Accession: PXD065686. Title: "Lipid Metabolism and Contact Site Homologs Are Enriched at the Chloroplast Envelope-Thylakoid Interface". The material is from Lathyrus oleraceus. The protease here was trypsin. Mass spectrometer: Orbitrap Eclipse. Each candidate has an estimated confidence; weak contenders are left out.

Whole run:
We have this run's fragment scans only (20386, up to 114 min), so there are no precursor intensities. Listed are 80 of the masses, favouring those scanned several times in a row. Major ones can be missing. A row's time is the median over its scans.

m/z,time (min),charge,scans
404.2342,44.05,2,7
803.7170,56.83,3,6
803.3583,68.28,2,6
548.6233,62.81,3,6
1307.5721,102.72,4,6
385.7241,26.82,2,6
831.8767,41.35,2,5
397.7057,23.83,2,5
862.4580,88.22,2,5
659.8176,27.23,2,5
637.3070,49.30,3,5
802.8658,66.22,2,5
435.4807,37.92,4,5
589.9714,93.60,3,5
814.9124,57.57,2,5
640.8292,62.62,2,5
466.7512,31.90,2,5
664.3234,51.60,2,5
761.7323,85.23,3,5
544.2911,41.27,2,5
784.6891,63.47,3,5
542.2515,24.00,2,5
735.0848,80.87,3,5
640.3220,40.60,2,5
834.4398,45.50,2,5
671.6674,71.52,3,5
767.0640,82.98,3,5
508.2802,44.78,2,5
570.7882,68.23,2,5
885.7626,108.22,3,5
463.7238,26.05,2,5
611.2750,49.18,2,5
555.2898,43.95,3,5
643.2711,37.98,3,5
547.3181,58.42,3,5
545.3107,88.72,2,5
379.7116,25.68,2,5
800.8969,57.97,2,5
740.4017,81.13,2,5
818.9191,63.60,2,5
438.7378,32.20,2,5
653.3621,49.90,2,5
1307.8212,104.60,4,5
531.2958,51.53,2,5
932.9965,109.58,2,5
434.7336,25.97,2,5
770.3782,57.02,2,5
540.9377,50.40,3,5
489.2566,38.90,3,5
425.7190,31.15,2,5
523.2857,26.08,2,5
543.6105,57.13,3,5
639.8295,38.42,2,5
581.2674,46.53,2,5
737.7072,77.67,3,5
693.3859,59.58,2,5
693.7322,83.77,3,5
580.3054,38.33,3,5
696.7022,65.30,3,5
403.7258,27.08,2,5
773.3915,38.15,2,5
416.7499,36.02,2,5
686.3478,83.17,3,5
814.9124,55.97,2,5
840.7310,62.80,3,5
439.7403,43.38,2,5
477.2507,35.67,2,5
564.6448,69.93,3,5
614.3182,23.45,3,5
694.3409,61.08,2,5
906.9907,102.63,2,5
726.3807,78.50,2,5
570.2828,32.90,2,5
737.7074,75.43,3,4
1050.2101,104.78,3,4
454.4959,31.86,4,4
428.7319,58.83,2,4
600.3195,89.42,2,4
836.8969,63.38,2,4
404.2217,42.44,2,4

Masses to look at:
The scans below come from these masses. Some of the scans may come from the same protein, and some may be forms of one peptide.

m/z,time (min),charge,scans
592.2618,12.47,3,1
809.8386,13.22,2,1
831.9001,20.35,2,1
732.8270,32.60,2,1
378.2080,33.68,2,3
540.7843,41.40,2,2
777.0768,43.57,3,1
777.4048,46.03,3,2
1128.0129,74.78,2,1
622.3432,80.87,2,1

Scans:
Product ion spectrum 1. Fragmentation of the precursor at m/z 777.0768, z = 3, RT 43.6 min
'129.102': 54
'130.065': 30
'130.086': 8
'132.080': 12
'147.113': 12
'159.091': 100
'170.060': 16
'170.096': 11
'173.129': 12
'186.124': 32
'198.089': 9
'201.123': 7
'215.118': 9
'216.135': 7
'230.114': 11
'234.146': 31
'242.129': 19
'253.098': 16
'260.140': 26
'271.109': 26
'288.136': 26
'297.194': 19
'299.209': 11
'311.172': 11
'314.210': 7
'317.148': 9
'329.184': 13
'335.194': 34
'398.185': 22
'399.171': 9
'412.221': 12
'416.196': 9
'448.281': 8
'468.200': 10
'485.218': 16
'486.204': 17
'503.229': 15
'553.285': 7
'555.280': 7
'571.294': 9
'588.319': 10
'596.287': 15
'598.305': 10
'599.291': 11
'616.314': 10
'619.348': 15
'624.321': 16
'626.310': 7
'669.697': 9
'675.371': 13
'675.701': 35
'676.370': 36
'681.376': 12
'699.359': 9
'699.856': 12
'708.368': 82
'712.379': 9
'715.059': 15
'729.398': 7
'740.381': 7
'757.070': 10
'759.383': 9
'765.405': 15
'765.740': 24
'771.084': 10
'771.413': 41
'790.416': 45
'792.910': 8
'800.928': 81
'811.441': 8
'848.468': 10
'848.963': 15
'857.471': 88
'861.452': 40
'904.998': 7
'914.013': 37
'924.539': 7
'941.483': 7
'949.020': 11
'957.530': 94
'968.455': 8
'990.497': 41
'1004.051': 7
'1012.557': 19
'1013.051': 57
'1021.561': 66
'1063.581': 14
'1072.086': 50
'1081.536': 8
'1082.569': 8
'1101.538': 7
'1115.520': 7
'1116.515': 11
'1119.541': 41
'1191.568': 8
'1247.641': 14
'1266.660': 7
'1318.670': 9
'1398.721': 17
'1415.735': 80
Peptide matches:
1) WTQSLLGKPAKEEANGGNLTSK: 99%
Source protein: Uncharacterized protein (KIW84_053031, A0A9D5AG35)
Labelled peaks: y1-NH3 at 130.086 | y1 at 147.113 | imm. W at 159.091 | int. GK at 186.124 | y2-H2O at 216.135 | y2 at 234.146 | a2 at 260.140 | b2 at 288.136 | int. KPA at 297.194 | int. LGK at 299.209 | int. QSL-H2O at 311.172 | int. SLL at 314.210 | int. TQS at 317.148 | int. QSL at 329.184 | y3 at 335.194 | b3-H2O at 398.185 | b3-NH3 at 399.171 | b3 at 416.196 | y4 at 448.281 | b4-H2O at 485.218 | b4-NH3 at 486.204 | b4 at 503.229 | int. PAKEE at 555.280 | a5 at 588.319 | b5-H2O at 598.305 | b5-NH3 at 599.291 | b5 at 616.314 | y6 at 619.348 | y12++ at 624.321 | y7 at 676.370 | y20+++ at 681.376 | y14-H2O++ at 699.359 | y14-NH3++ at 699.856 | y14++ at 708.368 | b6-NH3 at 712.379 | y21+++ at 715.059 | b6 at 729.398 | precursor-H2O+++ at 771.084 | precursor-NH3+++ at 771.413 | y8 at 790.416 | y16++ at 800.928 | y17-H2O++ at 848.468 | y17-NH3++ at 848.963 | y17++ at 857.471 | y9 at 861.452 | y18-H2O++ at 904.998 | y18++ at 914.013 | b18++ at 941.483 | y19-NH3++ at 949.020 | y19++ at 957.530 | y10 at 990.497 | y20-H2O++ at 1012.557 | y20-NH3++ at 1013.051 | y20++ at 1021.561 | y21-NH3++ at 1063.581 | y21++ at 1072.086 | y11-H2O at 1101.538 | y11 at 1119.541 | y12 at 1247.641 | y13 at 1318.670 | y14-NH3 at 1398.721 | y14 at 1415.735

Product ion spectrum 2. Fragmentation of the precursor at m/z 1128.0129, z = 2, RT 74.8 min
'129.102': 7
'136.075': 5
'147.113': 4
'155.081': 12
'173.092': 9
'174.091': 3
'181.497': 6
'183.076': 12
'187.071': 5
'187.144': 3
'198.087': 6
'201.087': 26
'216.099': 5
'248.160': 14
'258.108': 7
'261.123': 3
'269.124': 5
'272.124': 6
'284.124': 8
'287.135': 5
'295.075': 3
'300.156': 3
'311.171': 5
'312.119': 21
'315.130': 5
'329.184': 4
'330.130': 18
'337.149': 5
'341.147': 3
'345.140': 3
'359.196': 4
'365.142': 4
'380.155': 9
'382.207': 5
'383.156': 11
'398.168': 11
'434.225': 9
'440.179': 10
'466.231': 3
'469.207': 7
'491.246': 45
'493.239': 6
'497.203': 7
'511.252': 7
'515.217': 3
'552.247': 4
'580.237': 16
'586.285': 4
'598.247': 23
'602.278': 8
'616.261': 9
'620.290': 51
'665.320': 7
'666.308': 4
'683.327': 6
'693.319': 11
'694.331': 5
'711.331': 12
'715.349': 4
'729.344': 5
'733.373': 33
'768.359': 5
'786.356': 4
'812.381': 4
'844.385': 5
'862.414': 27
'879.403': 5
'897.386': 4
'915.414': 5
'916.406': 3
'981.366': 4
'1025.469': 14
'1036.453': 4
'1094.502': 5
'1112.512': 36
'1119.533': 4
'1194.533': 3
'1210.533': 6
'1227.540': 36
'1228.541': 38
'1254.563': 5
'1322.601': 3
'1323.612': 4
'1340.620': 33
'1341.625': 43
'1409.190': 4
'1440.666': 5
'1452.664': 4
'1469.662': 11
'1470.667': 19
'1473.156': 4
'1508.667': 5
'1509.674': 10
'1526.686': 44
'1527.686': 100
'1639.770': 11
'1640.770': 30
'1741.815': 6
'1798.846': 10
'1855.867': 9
Peptide matches:
1) EAEAGGTLGELDSYEIEGGETK: 99%
Source protein: ATP synthase subunit gamma, mitochondrial (KIW84_040333, A0A9D4X9X4)
Labelled peaks: y1-H2O at 129.102 | imm. Y at 136.075 | y1 at 147.113 | a2 at 173.092 | b2-H2O at 183.076 | int. GE at 187.071 | int. GGT-H2O at 198.087 | b2 at 201.087 | int. GGT at 216.099 | y2 at 248.160 | int. EAG at 258.108 | int. AEA at 272.124 | int. AGGT at 287.135 | int. LGE at 300.156 | b3-H2O at 312.119 | int. EAGG at 315.130 | int. GGTL at 329.184 | b3 at 330.130 | int. GGET at 345.140 | y3-H2O at 359.196 | b4-H2O at 383.156 | y4 at 434.225 | b5-H2O at 440.179 | y5 at 491.246 | b6-H2O at 497.203 | b7-H2O at 598.247 | y6-H2O at 602.278 | b7 at 616.261 | y6 at 620.290 | b8-H2O at 711.331 | b8 at 729.344 | y7 at 733.373 | b9-H2O at 768.359 | b9 at 786.356 | y8 at 862.414 | b10-H2O at 897.386 | b10 at 915.414 | y9 at 1025.469 | y10-H2O at 1094.502 | y10 at 1112.512 | y11 at 1227.540 | y11 isotope at 1228.541 | y12-H2O at 1322.601 | y12-H2O isotope at 1323.612 | y12 at 1340.620 | y12 isotope at 1341.625 | y13 at 1469.662 | y14-H2O at 1508.667 | y14-NH3 at 1509.674 | y14 at 1526.686 | y15 at 1639.770

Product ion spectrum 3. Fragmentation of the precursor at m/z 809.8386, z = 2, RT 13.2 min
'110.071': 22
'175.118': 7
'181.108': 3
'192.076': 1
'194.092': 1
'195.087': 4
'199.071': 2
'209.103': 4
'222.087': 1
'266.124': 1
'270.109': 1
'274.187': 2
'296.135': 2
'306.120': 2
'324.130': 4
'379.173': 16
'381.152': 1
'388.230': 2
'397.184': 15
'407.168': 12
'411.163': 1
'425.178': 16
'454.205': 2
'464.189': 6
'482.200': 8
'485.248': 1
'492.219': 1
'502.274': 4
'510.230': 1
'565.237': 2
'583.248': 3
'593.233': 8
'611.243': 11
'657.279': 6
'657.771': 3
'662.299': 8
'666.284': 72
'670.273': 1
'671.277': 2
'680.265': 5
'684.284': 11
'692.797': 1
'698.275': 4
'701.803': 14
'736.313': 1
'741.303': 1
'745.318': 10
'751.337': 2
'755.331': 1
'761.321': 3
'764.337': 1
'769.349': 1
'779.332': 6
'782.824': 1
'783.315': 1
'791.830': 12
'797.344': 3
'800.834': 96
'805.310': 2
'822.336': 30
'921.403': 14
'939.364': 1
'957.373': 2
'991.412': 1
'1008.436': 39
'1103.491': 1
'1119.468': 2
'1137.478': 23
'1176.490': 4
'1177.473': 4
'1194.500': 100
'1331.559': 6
Peptide matches:
1) ESAHGESVC(cam)C(cam)NNVR: 99%
Source protein: Uncharacterized protein (KIW84_053031, A0A9D5AG35)
Labelled peaks: imm. H at 110.071 | y1 at 175.118 | int. AH-CO at 181.108 | int. HG at 195.087 | b2-H2O at 199.071 | int. AH at 209.103 | int. AHG at 266.124 | b3-H2O at 270.109 | y2 at 274.187 | int. SAH at 296.135 | int. HGE-H2O at 306.120 | int. HGE at 324.130 | y3 at 388.230 | a4 at 397.184 | b4-H2O at 407.168 | int. HGES at 411.163 | b4 at 425.178 | a5 at 454.205 | b5-H2O at 464.189 | b5 at 482.200 | y4-NH3 at 485.248 | y4 at 502.274 | a6 at 583.248 | b6-H2O at 593.233 | b6 at 611.243 | y11-H2O++ at 657.279 | y11-NH3++ at 657.771 | y5 at 662.299 | y11++ at 666.284 | b7-H2O at 680.265 | y12-H2O++ at 692.797 | b7 at 698.275 | y12++ at 701.803 | y13-H2O++ at 736.313 | y13++ at 745.318 | a8 at 769.349 | b8-H2O at 779.332 | b8 at 797.344 | precursor-H2O++ at 800.834 | y6-NH3 at 805.310 | y6 at 822.336 | y7 at 921.403 | b9-H2O at 939.364 | b9 at 957.373 | y8-NH3 at 991.412 | y8 at 1008.436 | y9-H2O at 1119.468 | y9 at 1137.478 | y10-H2O at 1176.490 | y10-NH3 at 1177.473 | y10 at 1194.500 | y11 at 1331.559

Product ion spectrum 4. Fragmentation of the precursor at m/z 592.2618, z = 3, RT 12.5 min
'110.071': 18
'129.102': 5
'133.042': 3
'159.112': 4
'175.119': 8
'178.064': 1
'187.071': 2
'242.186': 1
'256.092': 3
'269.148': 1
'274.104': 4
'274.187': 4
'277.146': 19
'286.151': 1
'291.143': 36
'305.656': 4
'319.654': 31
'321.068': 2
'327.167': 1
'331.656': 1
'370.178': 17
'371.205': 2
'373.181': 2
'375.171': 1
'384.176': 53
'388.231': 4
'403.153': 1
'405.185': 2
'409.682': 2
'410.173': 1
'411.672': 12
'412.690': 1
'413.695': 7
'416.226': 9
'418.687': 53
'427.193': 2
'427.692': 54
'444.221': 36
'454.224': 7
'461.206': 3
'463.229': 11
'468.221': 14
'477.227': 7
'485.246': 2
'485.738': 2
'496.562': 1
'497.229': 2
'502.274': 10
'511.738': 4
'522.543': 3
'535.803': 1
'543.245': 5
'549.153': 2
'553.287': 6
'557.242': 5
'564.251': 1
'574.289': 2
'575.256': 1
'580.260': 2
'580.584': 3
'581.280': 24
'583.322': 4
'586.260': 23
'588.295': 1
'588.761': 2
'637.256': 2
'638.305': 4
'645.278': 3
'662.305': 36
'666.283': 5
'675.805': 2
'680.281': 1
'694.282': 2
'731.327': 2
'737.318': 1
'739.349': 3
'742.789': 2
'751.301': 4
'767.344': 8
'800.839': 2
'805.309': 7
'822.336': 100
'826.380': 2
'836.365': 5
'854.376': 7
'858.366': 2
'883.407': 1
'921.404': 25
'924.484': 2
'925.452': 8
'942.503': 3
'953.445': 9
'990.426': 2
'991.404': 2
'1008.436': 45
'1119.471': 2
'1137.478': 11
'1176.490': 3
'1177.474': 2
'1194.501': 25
Against scan 3, this peptide measures about 156.10 Da heavier. Shared peaks include scan 3's y4, y5, y6, y7, y8, y9, y10 and y11++. Moved by the same mass: scan 3's b4 to 581.280 (b5 here), b5 to 638.305 (b6 here), b6 to 767.344 (b7 here), b7 to 854.376 (b8 here), b8 to 953.445 (b9 here).
Peptide matches:
1) RESAHGESVC(cam)C(cam)NNVR: 99%
Source protein: Uncharacterized protein (KIW84_053031, A0A9D5AG35)
Labelled peaks: imm. H at 110.071 | imm. C(cam) at 133.042 | y1 at 175.119 | int. GE at 187.071 | int. GES-H2O at 256.092 | int. GES at 274.104 | y2 at 274.187 | b2 at 286.151 | b5++ at 291.143 | b6++ at 319.654 | int. C(cam)C(cam) at 321.068 | y5++ at 331.656 | y3-NH3 at 371.205 | b3 at 373.181 | b7-H2O++ at 375.171 | b7++ at 384.176 | y3 at 388.231 | y6++ at 411.672 | a4 at 416.226 | b8-H2O++ at 418.687 | b4-NH3 at 427.193 | b8++ at 427.692 | b4 at 444.221 | y7++ at 461.206 | b9-H2O++ at 468.221 | b9++ at 477.227 | y4-NH3 at 485.246 | y4 at 502.274 | int. C(cam)C(cam)NN at 549.153 | a5 at 553.287 | b10++ at 557.242 | b5-NH3 at 564.251 | b5 at 581.280 | precursor-H2O+++ at 586.260 | b11++ at 637.256 | b6 at 638.305 | y5-NH3 at 645.278 | y5 at 662.305 | y11++ at 666.283 | b12++ at 694.282 | a7 at 739.349 | b13-NH3++ at 742.789 | b13++ at 751.301 | b7 at 767.344 | b14++ at 800.839 | y6-NH3 at 805.309 | y6 at 822.336 | a8 at 826.380 | b8-H2O at 836.365 | b8 at 854.376 | y7 at 921.404 | a9 at 925.452 | b9 at 953.445 | y8-H2O at 990.426 | y8-NH3 at 991.404 | y8 at 1008.436 | y9-H2O at 1119.471 | y9 at 1137.478 | y10-H2O at 1176.490 | y10-NH3 at 1177.474 | y10 at 1194.501

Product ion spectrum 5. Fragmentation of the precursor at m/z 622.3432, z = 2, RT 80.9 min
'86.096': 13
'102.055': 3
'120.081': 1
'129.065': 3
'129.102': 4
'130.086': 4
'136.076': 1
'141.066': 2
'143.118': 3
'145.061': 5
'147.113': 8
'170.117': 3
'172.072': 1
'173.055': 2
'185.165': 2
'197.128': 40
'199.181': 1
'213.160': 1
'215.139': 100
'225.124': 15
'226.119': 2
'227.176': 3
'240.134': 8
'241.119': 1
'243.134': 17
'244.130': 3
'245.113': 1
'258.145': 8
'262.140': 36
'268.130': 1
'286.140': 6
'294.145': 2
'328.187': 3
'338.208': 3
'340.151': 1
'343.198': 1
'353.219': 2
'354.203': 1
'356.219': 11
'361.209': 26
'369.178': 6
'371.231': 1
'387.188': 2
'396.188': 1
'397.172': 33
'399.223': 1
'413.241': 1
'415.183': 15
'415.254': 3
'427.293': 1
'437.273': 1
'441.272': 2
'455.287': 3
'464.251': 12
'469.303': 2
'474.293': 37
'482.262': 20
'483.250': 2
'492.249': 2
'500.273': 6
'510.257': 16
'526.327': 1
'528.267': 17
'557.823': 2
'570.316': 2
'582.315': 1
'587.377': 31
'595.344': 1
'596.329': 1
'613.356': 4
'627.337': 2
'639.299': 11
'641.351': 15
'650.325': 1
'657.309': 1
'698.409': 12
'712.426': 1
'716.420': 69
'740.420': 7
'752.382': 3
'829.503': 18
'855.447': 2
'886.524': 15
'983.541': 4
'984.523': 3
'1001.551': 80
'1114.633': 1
Peptide matches:
1) DGLIEVDLEIK: 75%
Source protein: Aspartic peptidase DDI1-type domain-containing protein (KIW84_043648, A0A9D4XIK0), if the peptide is right
Labelled peaks: imm. L/I at 86.096 | imm. E at 102.055 | y1-H2O at 129.102 | y1-NH3 at 130.086 | a2 at 145.061 | y1 at 147.113 | b2 at 173.055 | a3 at 258.145 | b3-H2O at 268.130 | b3 at 286.140 | int. VDL at 328.187 | int. LIE-H2O at 338.208 | int. LIE at 356.219 | y3-H2O at 371.231 | b4 at 399.223 | int. GLIE at 413.241 | int. LIEV at 455.287 | a5 at 500.273 | b5-H2O at 510.257 | b5 at 528.267 | b6 at 627.337 | y6-H2O at 698.409 | y6 at 716.420 | b8 at 855.447

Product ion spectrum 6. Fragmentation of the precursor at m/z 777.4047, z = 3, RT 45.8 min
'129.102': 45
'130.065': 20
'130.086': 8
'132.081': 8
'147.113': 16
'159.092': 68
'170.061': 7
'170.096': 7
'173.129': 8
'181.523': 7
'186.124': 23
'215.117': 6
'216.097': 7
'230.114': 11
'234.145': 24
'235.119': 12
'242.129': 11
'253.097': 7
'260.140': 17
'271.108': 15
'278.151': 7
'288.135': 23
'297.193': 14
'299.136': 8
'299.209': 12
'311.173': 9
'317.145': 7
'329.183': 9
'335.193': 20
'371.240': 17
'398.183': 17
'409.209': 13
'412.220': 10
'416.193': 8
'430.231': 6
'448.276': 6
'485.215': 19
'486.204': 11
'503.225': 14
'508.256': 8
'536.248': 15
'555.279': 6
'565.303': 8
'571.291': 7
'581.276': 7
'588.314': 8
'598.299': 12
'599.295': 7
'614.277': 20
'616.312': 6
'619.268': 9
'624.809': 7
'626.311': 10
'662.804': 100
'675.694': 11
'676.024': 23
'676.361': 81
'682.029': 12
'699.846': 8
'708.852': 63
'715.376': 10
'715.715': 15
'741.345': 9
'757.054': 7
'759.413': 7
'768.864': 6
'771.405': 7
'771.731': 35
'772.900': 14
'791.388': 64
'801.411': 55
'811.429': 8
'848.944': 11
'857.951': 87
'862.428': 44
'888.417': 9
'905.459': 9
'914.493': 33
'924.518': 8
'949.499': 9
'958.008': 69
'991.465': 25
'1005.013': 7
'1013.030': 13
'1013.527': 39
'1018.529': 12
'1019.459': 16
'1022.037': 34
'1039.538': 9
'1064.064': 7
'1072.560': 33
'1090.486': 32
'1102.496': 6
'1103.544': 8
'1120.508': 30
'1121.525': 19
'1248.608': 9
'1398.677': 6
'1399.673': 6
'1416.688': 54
Compared with scan 1, this peptide measures about 0.98 Da heavier. Recurring here: scan 1's b3, b4, b5, y1, y2, y3, y4 and y7. Shifted by that mass: that scan's y8 to 791.388, y9 to 862.428, y10 to 991.465, y11 to 1120.508, y12 to 1248.608.
Peptide matches:
1) WTQSLLGKPAKEEAN(deam)GGNLTSK: 99%
Source protein: Uncharacterized protein (KIW84_053031, A0A9D5AG35)
Labelled peaks: y1-H2O at 129.102 | y1-NH3 at 130.086 | y1 at 147.113 | imm. W at 159.092 | int. GK at 186.124 | int. QS at 216.097 | int. TQ at 230.114 | y2 at 234.145 | a2 at 260.140 | b2 at 288.135 | int. KPA at 297.193 | int. TQS-H2O at 299.136 | int. LGK at 299.209 | int. QSL-H2O at 311.173 | int. TQS at 317.145 | int. QSL at 329.183 | y3 at 335.193 | b3-H2O at 398.183 | b3 at 416.193 | int. TQSL at 430.231 | y4 at 448.276 | b4-H2O at 485.215 | b4-NH3 at 486.204 | b4 at 503.225 | int. PAKEE at 555.279 | a5 at 588.314 | b5-H2O at 598.299 | b5 at 616.312 | y12++ at 624.809 | int. PAKEEA at 626.311 | y7 at 676.361 | y14-H2O++ at 699.846 | y14++ at 708.852 | y21+++ at 715.376 | y21+++ isotope at 715.715 | precursor-H2O+++ at 771.405 | precursor-NH3+++ at 771.731 | y15++ at 772.900 | y8 at 791.388 | y16++ at 801.411 | y17-H2O++ at 848.944 | y17++ at 857.951 | y9 at 862.428 | y19-NH3++ at 949.499 | y19++ at 958.008 | y10 at 991.465 | y20-H2O++ at 1013.030 | y20-NH3++ at 1013.527 | y20++ at 1022.037 | y21-NH3++ at 1064.064 | y21++ at 1072.560 | y11-H2O at 1102.496 | y11 at 1120.508 | y12 at 1248.608 | y14-H2O at 1398.677 | y14-NH3 at 1399.673 | y14 at 1416.688

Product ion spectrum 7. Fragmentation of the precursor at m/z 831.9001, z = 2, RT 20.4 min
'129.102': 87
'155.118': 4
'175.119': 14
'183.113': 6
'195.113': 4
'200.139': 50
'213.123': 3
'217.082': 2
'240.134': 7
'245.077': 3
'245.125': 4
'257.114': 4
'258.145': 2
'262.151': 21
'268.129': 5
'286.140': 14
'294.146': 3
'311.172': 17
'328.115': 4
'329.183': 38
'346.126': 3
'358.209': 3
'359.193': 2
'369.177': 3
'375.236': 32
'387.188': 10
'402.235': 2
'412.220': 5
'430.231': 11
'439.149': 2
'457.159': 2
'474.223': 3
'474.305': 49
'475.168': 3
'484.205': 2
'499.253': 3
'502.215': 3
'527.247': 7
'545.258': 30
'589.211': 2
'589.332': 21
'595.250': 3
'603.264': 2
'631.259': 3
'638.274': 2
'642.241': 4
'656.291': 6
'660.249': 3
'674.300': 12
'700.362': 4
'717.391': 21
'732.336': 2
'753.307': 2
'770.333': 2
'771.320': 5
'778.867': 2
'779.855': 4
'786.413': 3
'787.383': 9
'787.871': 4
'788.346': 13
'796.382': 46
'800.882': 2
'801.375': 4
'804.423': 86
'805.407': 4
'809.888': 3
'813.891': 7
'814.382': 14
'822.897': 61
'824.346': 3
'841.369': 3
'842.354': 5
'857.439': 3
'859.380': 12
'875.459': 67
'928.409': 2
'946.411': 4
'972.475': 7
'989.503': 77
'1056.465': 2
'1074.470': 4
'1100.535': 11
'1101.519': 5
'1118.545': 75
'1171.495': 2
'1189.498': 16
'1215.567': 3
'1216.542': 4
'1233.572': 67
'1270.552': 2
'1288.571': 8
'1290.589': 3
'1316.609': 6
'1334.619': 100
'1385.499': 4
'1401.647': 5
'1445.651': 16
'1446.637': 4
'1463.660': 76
Peptide matches:
1) AKETDENASQDVLSR: 99%
Source protein: Ubiquitin-like protease family profile domain-containing protein (KIW84_061068, A0A9D4W1D4)
Labelled peaks: y1 at 175.119 | b2-NH3 at 183.113 | b2 at 200.139 | int. TD at 217.082 | int. KE-H2O at 240.134 | int. DE at 245.077 | y2-NH3 at 245.125 | int. KE at 258.145 | y2 at 262.151 | b3-H2O at 311.172 | int. ETD-H2O at 328.115 | b3 at 329.183 | int. ETD at 346.126 | y3-NH3 at 358.209 | int. KET at 359.193 | y3 at 375.236 | a4 at 402.235 | b4-H2O at 412.220 | b4 at 430.231 | int. KETD at 474.223 | y4 at 474.305 | int. ETDE at 475.168 | b5-H2O at 527.247 | b5 at 545.258 | y5 at 589.332 | b11++ at 595.250 | b6-H2O at 656.291 | b6 at 674.300 | y6-NH3 at 700.362 | y6 at 717.391 | y13++ at 732.336 | b7-H2O at 770.333 | b7-NH3 at 771.320 | y7-H2O at 786.413 | y14-NH3++ at 787.871 | b7 at 788.346 | y14++ at 796.382 | y7 at 804.423 | precursor-H2O++ at 822.897 | b8-H2O at 841.369 | b8-NH3 at 842.354 | b8 at 859.380 | y8 at 875.459 | b9-H2O at 928.409 | b9 at 946.411 | y9-NH3 at 972.475 | y9 at 989.503 | b10-H2O at 1056.465 | b10 at 1074.470 | y10-H2O at 1100.535 | y10-NH3 at 1101.519 | y10 at 1118.545 | b11-H2O at 1171.495 | b11 at 1189.498 | y11-H2O at 1215.567 | y11-NH3 at 1216.542 | y11 at 1233.572 | b12-H2O at 1270.552 | b12 at 1288.571 | y12-H2O at 1316.609 | y12 at 1334.619 | b13 at 1401.647 | y13-H2O at 1445.651 | y13-NH3 at 1446.637 | y13 at 1463.660

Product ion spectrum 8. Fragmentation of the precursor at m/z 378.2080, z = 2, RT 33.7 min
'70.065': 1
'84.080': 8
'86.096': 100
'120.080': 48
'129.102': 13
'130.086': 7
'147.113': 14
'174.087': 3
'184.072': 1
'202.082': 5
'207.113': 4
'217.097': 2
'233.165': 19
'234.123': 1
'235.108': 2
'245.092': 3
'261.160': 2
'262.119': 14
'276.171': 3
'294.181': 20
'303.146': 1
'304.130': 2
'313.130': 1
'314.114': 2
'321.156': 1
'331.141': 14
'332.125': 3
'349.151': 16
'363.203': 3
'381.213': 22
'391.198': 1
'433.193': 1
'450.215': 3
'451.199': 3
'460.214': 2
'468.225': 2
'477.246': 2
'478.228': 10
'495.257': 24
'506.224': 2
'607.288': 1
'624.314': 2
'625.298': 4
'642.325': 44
Peptide matches:
1) LFGFGSK: 40%
Source protein: Uncharacterized protein (KIW84_050054, A0A9D4WIS8), if the peptide is right
Labelled peaks: imm. K-NH3 at 84.080 | imm. L/I at 86.096 | imm. F at 120.080 | y1-H2O at 129.102 | y1-NH3 at 130.086 | y1 at 147.113 | a2 at 233.165 | b2 at 261.160 | int. GFG at 262.119 | int. GFGS at 349.151 | y5-H2O at 477.246 | y5-NH3 at 478.228 | y5 at 495.257 | y6-H2O at 624.314 | y6-NH3 at 625.298 | y6 at 642.325

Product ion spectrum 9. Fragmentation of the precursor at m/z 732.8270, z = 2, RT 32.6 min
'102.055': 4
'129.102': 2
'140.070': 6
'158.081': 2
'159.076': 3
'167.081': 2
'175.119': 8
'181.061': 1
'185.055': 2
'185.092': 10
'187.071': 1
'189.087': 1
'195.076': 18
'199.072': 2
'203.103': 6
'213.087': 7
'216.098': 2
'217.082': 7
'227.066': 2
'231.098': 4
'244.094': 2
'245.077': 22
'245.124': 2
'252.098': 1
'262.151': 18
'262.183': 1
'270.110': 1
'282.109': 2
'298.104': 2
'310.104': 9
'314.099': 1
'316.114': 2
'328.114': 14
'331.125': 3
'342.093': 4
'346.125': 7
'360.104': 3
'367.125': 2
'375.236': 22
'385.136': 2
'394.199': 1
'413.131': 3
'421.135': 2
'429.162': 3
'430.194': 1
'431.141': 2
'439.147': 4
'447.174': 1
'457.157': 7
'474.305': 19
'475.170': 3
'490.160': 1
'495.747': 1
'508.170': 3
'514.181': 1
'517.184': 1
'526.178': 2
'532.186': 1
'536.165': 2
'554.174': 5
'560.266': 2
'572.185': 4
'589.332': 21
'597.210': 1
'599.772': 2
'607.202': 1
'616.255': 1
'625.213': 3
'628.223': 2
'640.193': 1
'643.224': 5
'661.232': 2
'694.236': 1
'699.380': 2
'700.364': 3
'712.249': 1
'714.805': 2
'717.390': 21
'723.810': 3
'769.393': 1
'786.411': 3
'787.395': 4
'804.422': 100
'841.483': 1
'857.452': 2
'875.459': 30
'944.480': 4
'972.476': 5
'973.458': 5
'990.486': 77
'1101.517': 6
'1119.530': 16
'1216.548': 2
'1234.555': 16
Relative to scan 7, the neutral mass is about 198.15 Da lighter. The peaks in common include scan 7's y1, y2, y3, y4, y5, y6, y7 and y8. Moved by the same mass: that scan's b8 to 661.232 (b6 here).
Peptide matches:
1) ETDEN(deam)ASQDVLSR: 99%
Source protein: Ubiquitin-like protease family profile domain-containing protein (KIW84_061068, A0A9D4W1D4)
Labelled peaks: a1 at 102.055 | int. AS at 159.076 | y1 at 175.119 | int. N(deam)A at 187.071 | int. TD-CO at 189.087 | int. TD-H2O at 199.072 | a2 at 203.103 | b2-H2O at 213.087 | int. SQ at 216.098 | int. TD at 217.082 | int. DE-H2O at 227.066 | b2 at 231.098 | int. QD at 244.094 | int. DE at 245.077 | y2-NH3 at 245.124 | y2 at 262.151 | int. EN(deam)A-H2O at 298.104 | int. EN(deam)A at 316.114 | b3-H2O at 328.114 | int. SQD at 331.125 | int. DEN(deam)-H2O at 342.093 | b3 at 346.125 | int. DEN(deam) at 360.104 | y3 at 375.236 | y7-NH3++ at 394.199 | int. SQDV at 430.194 | int. DEN(deam)A at 431.141 | a4 at 447.174 | b4-H2O at 457.157 | y4 at 474.305 | b4 at 475.170 | y9++ at 495.747 | y10++ at 560.266 | b5-H2O at 572.185 | y5 at 589.332 | b6-H2O at 643.224 | b6 at 661.232 | y6-H2O at 699.380 | y6-NH3 at 700.364 | y6 at 717.390 | y7-H2O at 786.411 | y7-NH3 at 787.395 | y7 at 804.422 | y8-H2O at 857.452 | y8 at 875.459 | y9-H2O at 972.476 | y9-NH3 at 973.458 | y9 at 990.486 | y10-H2O at 1101.517 | y10 at 1119.530 | y11-H2O at 1216.548 | y11 at 1234.555

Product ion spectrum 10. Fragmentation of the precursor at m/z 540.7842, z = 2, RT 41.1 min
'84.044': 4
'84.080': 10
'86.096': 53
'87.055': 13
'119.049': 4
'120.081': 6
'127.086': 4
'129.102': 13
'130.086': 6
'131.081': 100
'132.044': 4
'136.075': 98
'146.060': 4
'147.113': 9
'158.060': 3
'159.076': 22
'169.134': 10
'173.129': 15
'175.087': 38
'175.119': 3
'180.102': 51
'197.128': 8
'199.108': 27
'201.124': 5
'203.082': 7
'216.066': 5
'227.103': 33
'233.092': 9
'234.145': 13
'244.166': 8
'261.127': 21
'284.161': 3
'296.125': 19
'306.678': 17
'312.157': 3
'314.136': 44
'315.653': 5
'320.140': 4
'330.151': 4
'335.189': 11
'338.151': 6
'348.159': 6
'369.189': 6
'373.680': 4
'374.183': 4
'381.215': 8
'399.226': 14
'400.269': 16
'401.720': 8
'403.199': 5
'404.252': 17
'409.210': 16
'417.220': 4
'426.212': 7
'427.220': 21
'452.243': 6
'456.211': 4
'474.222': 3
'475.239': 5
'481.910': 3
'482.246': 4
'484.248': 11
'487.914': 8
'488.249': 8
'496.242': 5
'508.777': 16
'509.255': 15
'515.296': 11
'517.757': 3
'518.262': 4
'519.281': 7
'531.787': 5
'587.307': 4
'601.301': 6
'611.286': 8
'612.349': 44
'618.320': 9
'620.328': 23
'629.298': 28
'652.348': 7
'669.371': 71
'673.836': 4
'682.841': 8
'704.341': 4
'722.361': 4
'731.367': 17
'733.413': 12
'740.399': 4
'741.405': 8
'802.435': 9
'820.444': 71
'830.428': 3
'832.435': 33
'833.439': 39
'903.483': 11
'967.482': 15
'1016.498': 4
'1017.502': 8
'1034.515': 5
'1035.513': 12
Peptide matches:
1) IM(ox)SLTDGLSK: 99%
Source protein: tryptophan--tRNA ligase (KIW84_050679, A0A9D4WKE3)
Labelled peaks: imm. K-NH3 at 84.080 | imm. L/I at 86.096 | y1-H2O at 129.102 | y1-NH3 at 130.086 | y1 at 147.113 | b2-CH4SO at 197.128 | y2 at 234.145 | b2 at 261.127 | b3-CH4SO at 284.161 | b3-H2O at 330.151 | b3 at 348.159 | y8-H2O++ at 401.720 | y4 at 404.252 | y9-CH4SO++ at 452.243 | y9-H2O++ at 475.239 | y9++ at 484.248 | y5 at 519.281 | precursor-H2O++ at 531.787 | y6 at 620.328 | y7 at 733.413 | y8-H2O at 802.435 | y8 at 820.444 | y9-CH4SO at 903.483 | y9 at 967.482

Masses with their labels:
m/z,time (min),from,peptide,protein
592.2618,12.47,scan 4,RESAHGESVC(cam)C(cam)NNVR,Uncharacterized protein (A0A9D5AG35)
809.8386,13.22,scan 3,ESAHGESVC(cam)C(cam)NNVR,Uncharacterized protein (A0A9D5AG35)
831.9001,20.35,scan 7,AKETDENASQDVLSR,Ubiquitin-like protease family profile domain-containing protein (A0A9D4W1D4)
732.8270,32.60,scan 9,ETDEN(deam)ASQDVLSR,Ubiquitin-like protease family profile domain-containing protein (A0A9D4W1D4)
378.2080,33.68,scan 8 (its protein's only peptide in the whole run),LFGFGSK (only a guess),"Uncharacterized protein (A0A9D4WIS8), if the peptide is right (rests on one peptide)"
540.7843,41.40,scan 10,IM(ox)SLTDGLSK,tryptophan--tRNA ligase (A0A9D4WKE3)
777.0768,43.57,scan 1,WTQSLLGKPAKEEANGGNLTSK,Uncharacterized protein (A0A9D5AG35)
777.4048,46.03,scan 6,WTQSLLGKPAKEEAN(deam)GGNLTSK,Uncharacterized protein (A0A9D5AG35)
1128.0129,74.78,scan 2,EAEAGGTLGELDSYEIEGGETK,"ATP synthase subunit gamma, mitochondrial (A0A9D4X9X4)"
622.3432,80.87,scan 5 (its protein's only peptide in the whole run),DGLIEVDLEIK (uncertain),"Aspartic peptidase DDI1-type domain-containing protein (A0A9D4XIK0), if the peptide is right (rests on one peptide)"

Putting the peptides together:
- Scans 1, 3, 4 and 6: 3 peptides of Uncharacterized protein (KIW84_053031, A0A9D5AG35). These scans cover residues 116-137 and 188-202 of its 246 residues.
- Scans 7 and 9: 2 peptides of Ubiquitin-like protease family profile domain-containing protein (KIW84_061068, A0A9D4W1D4). These scans cover residues 72-86 of its 413 residues.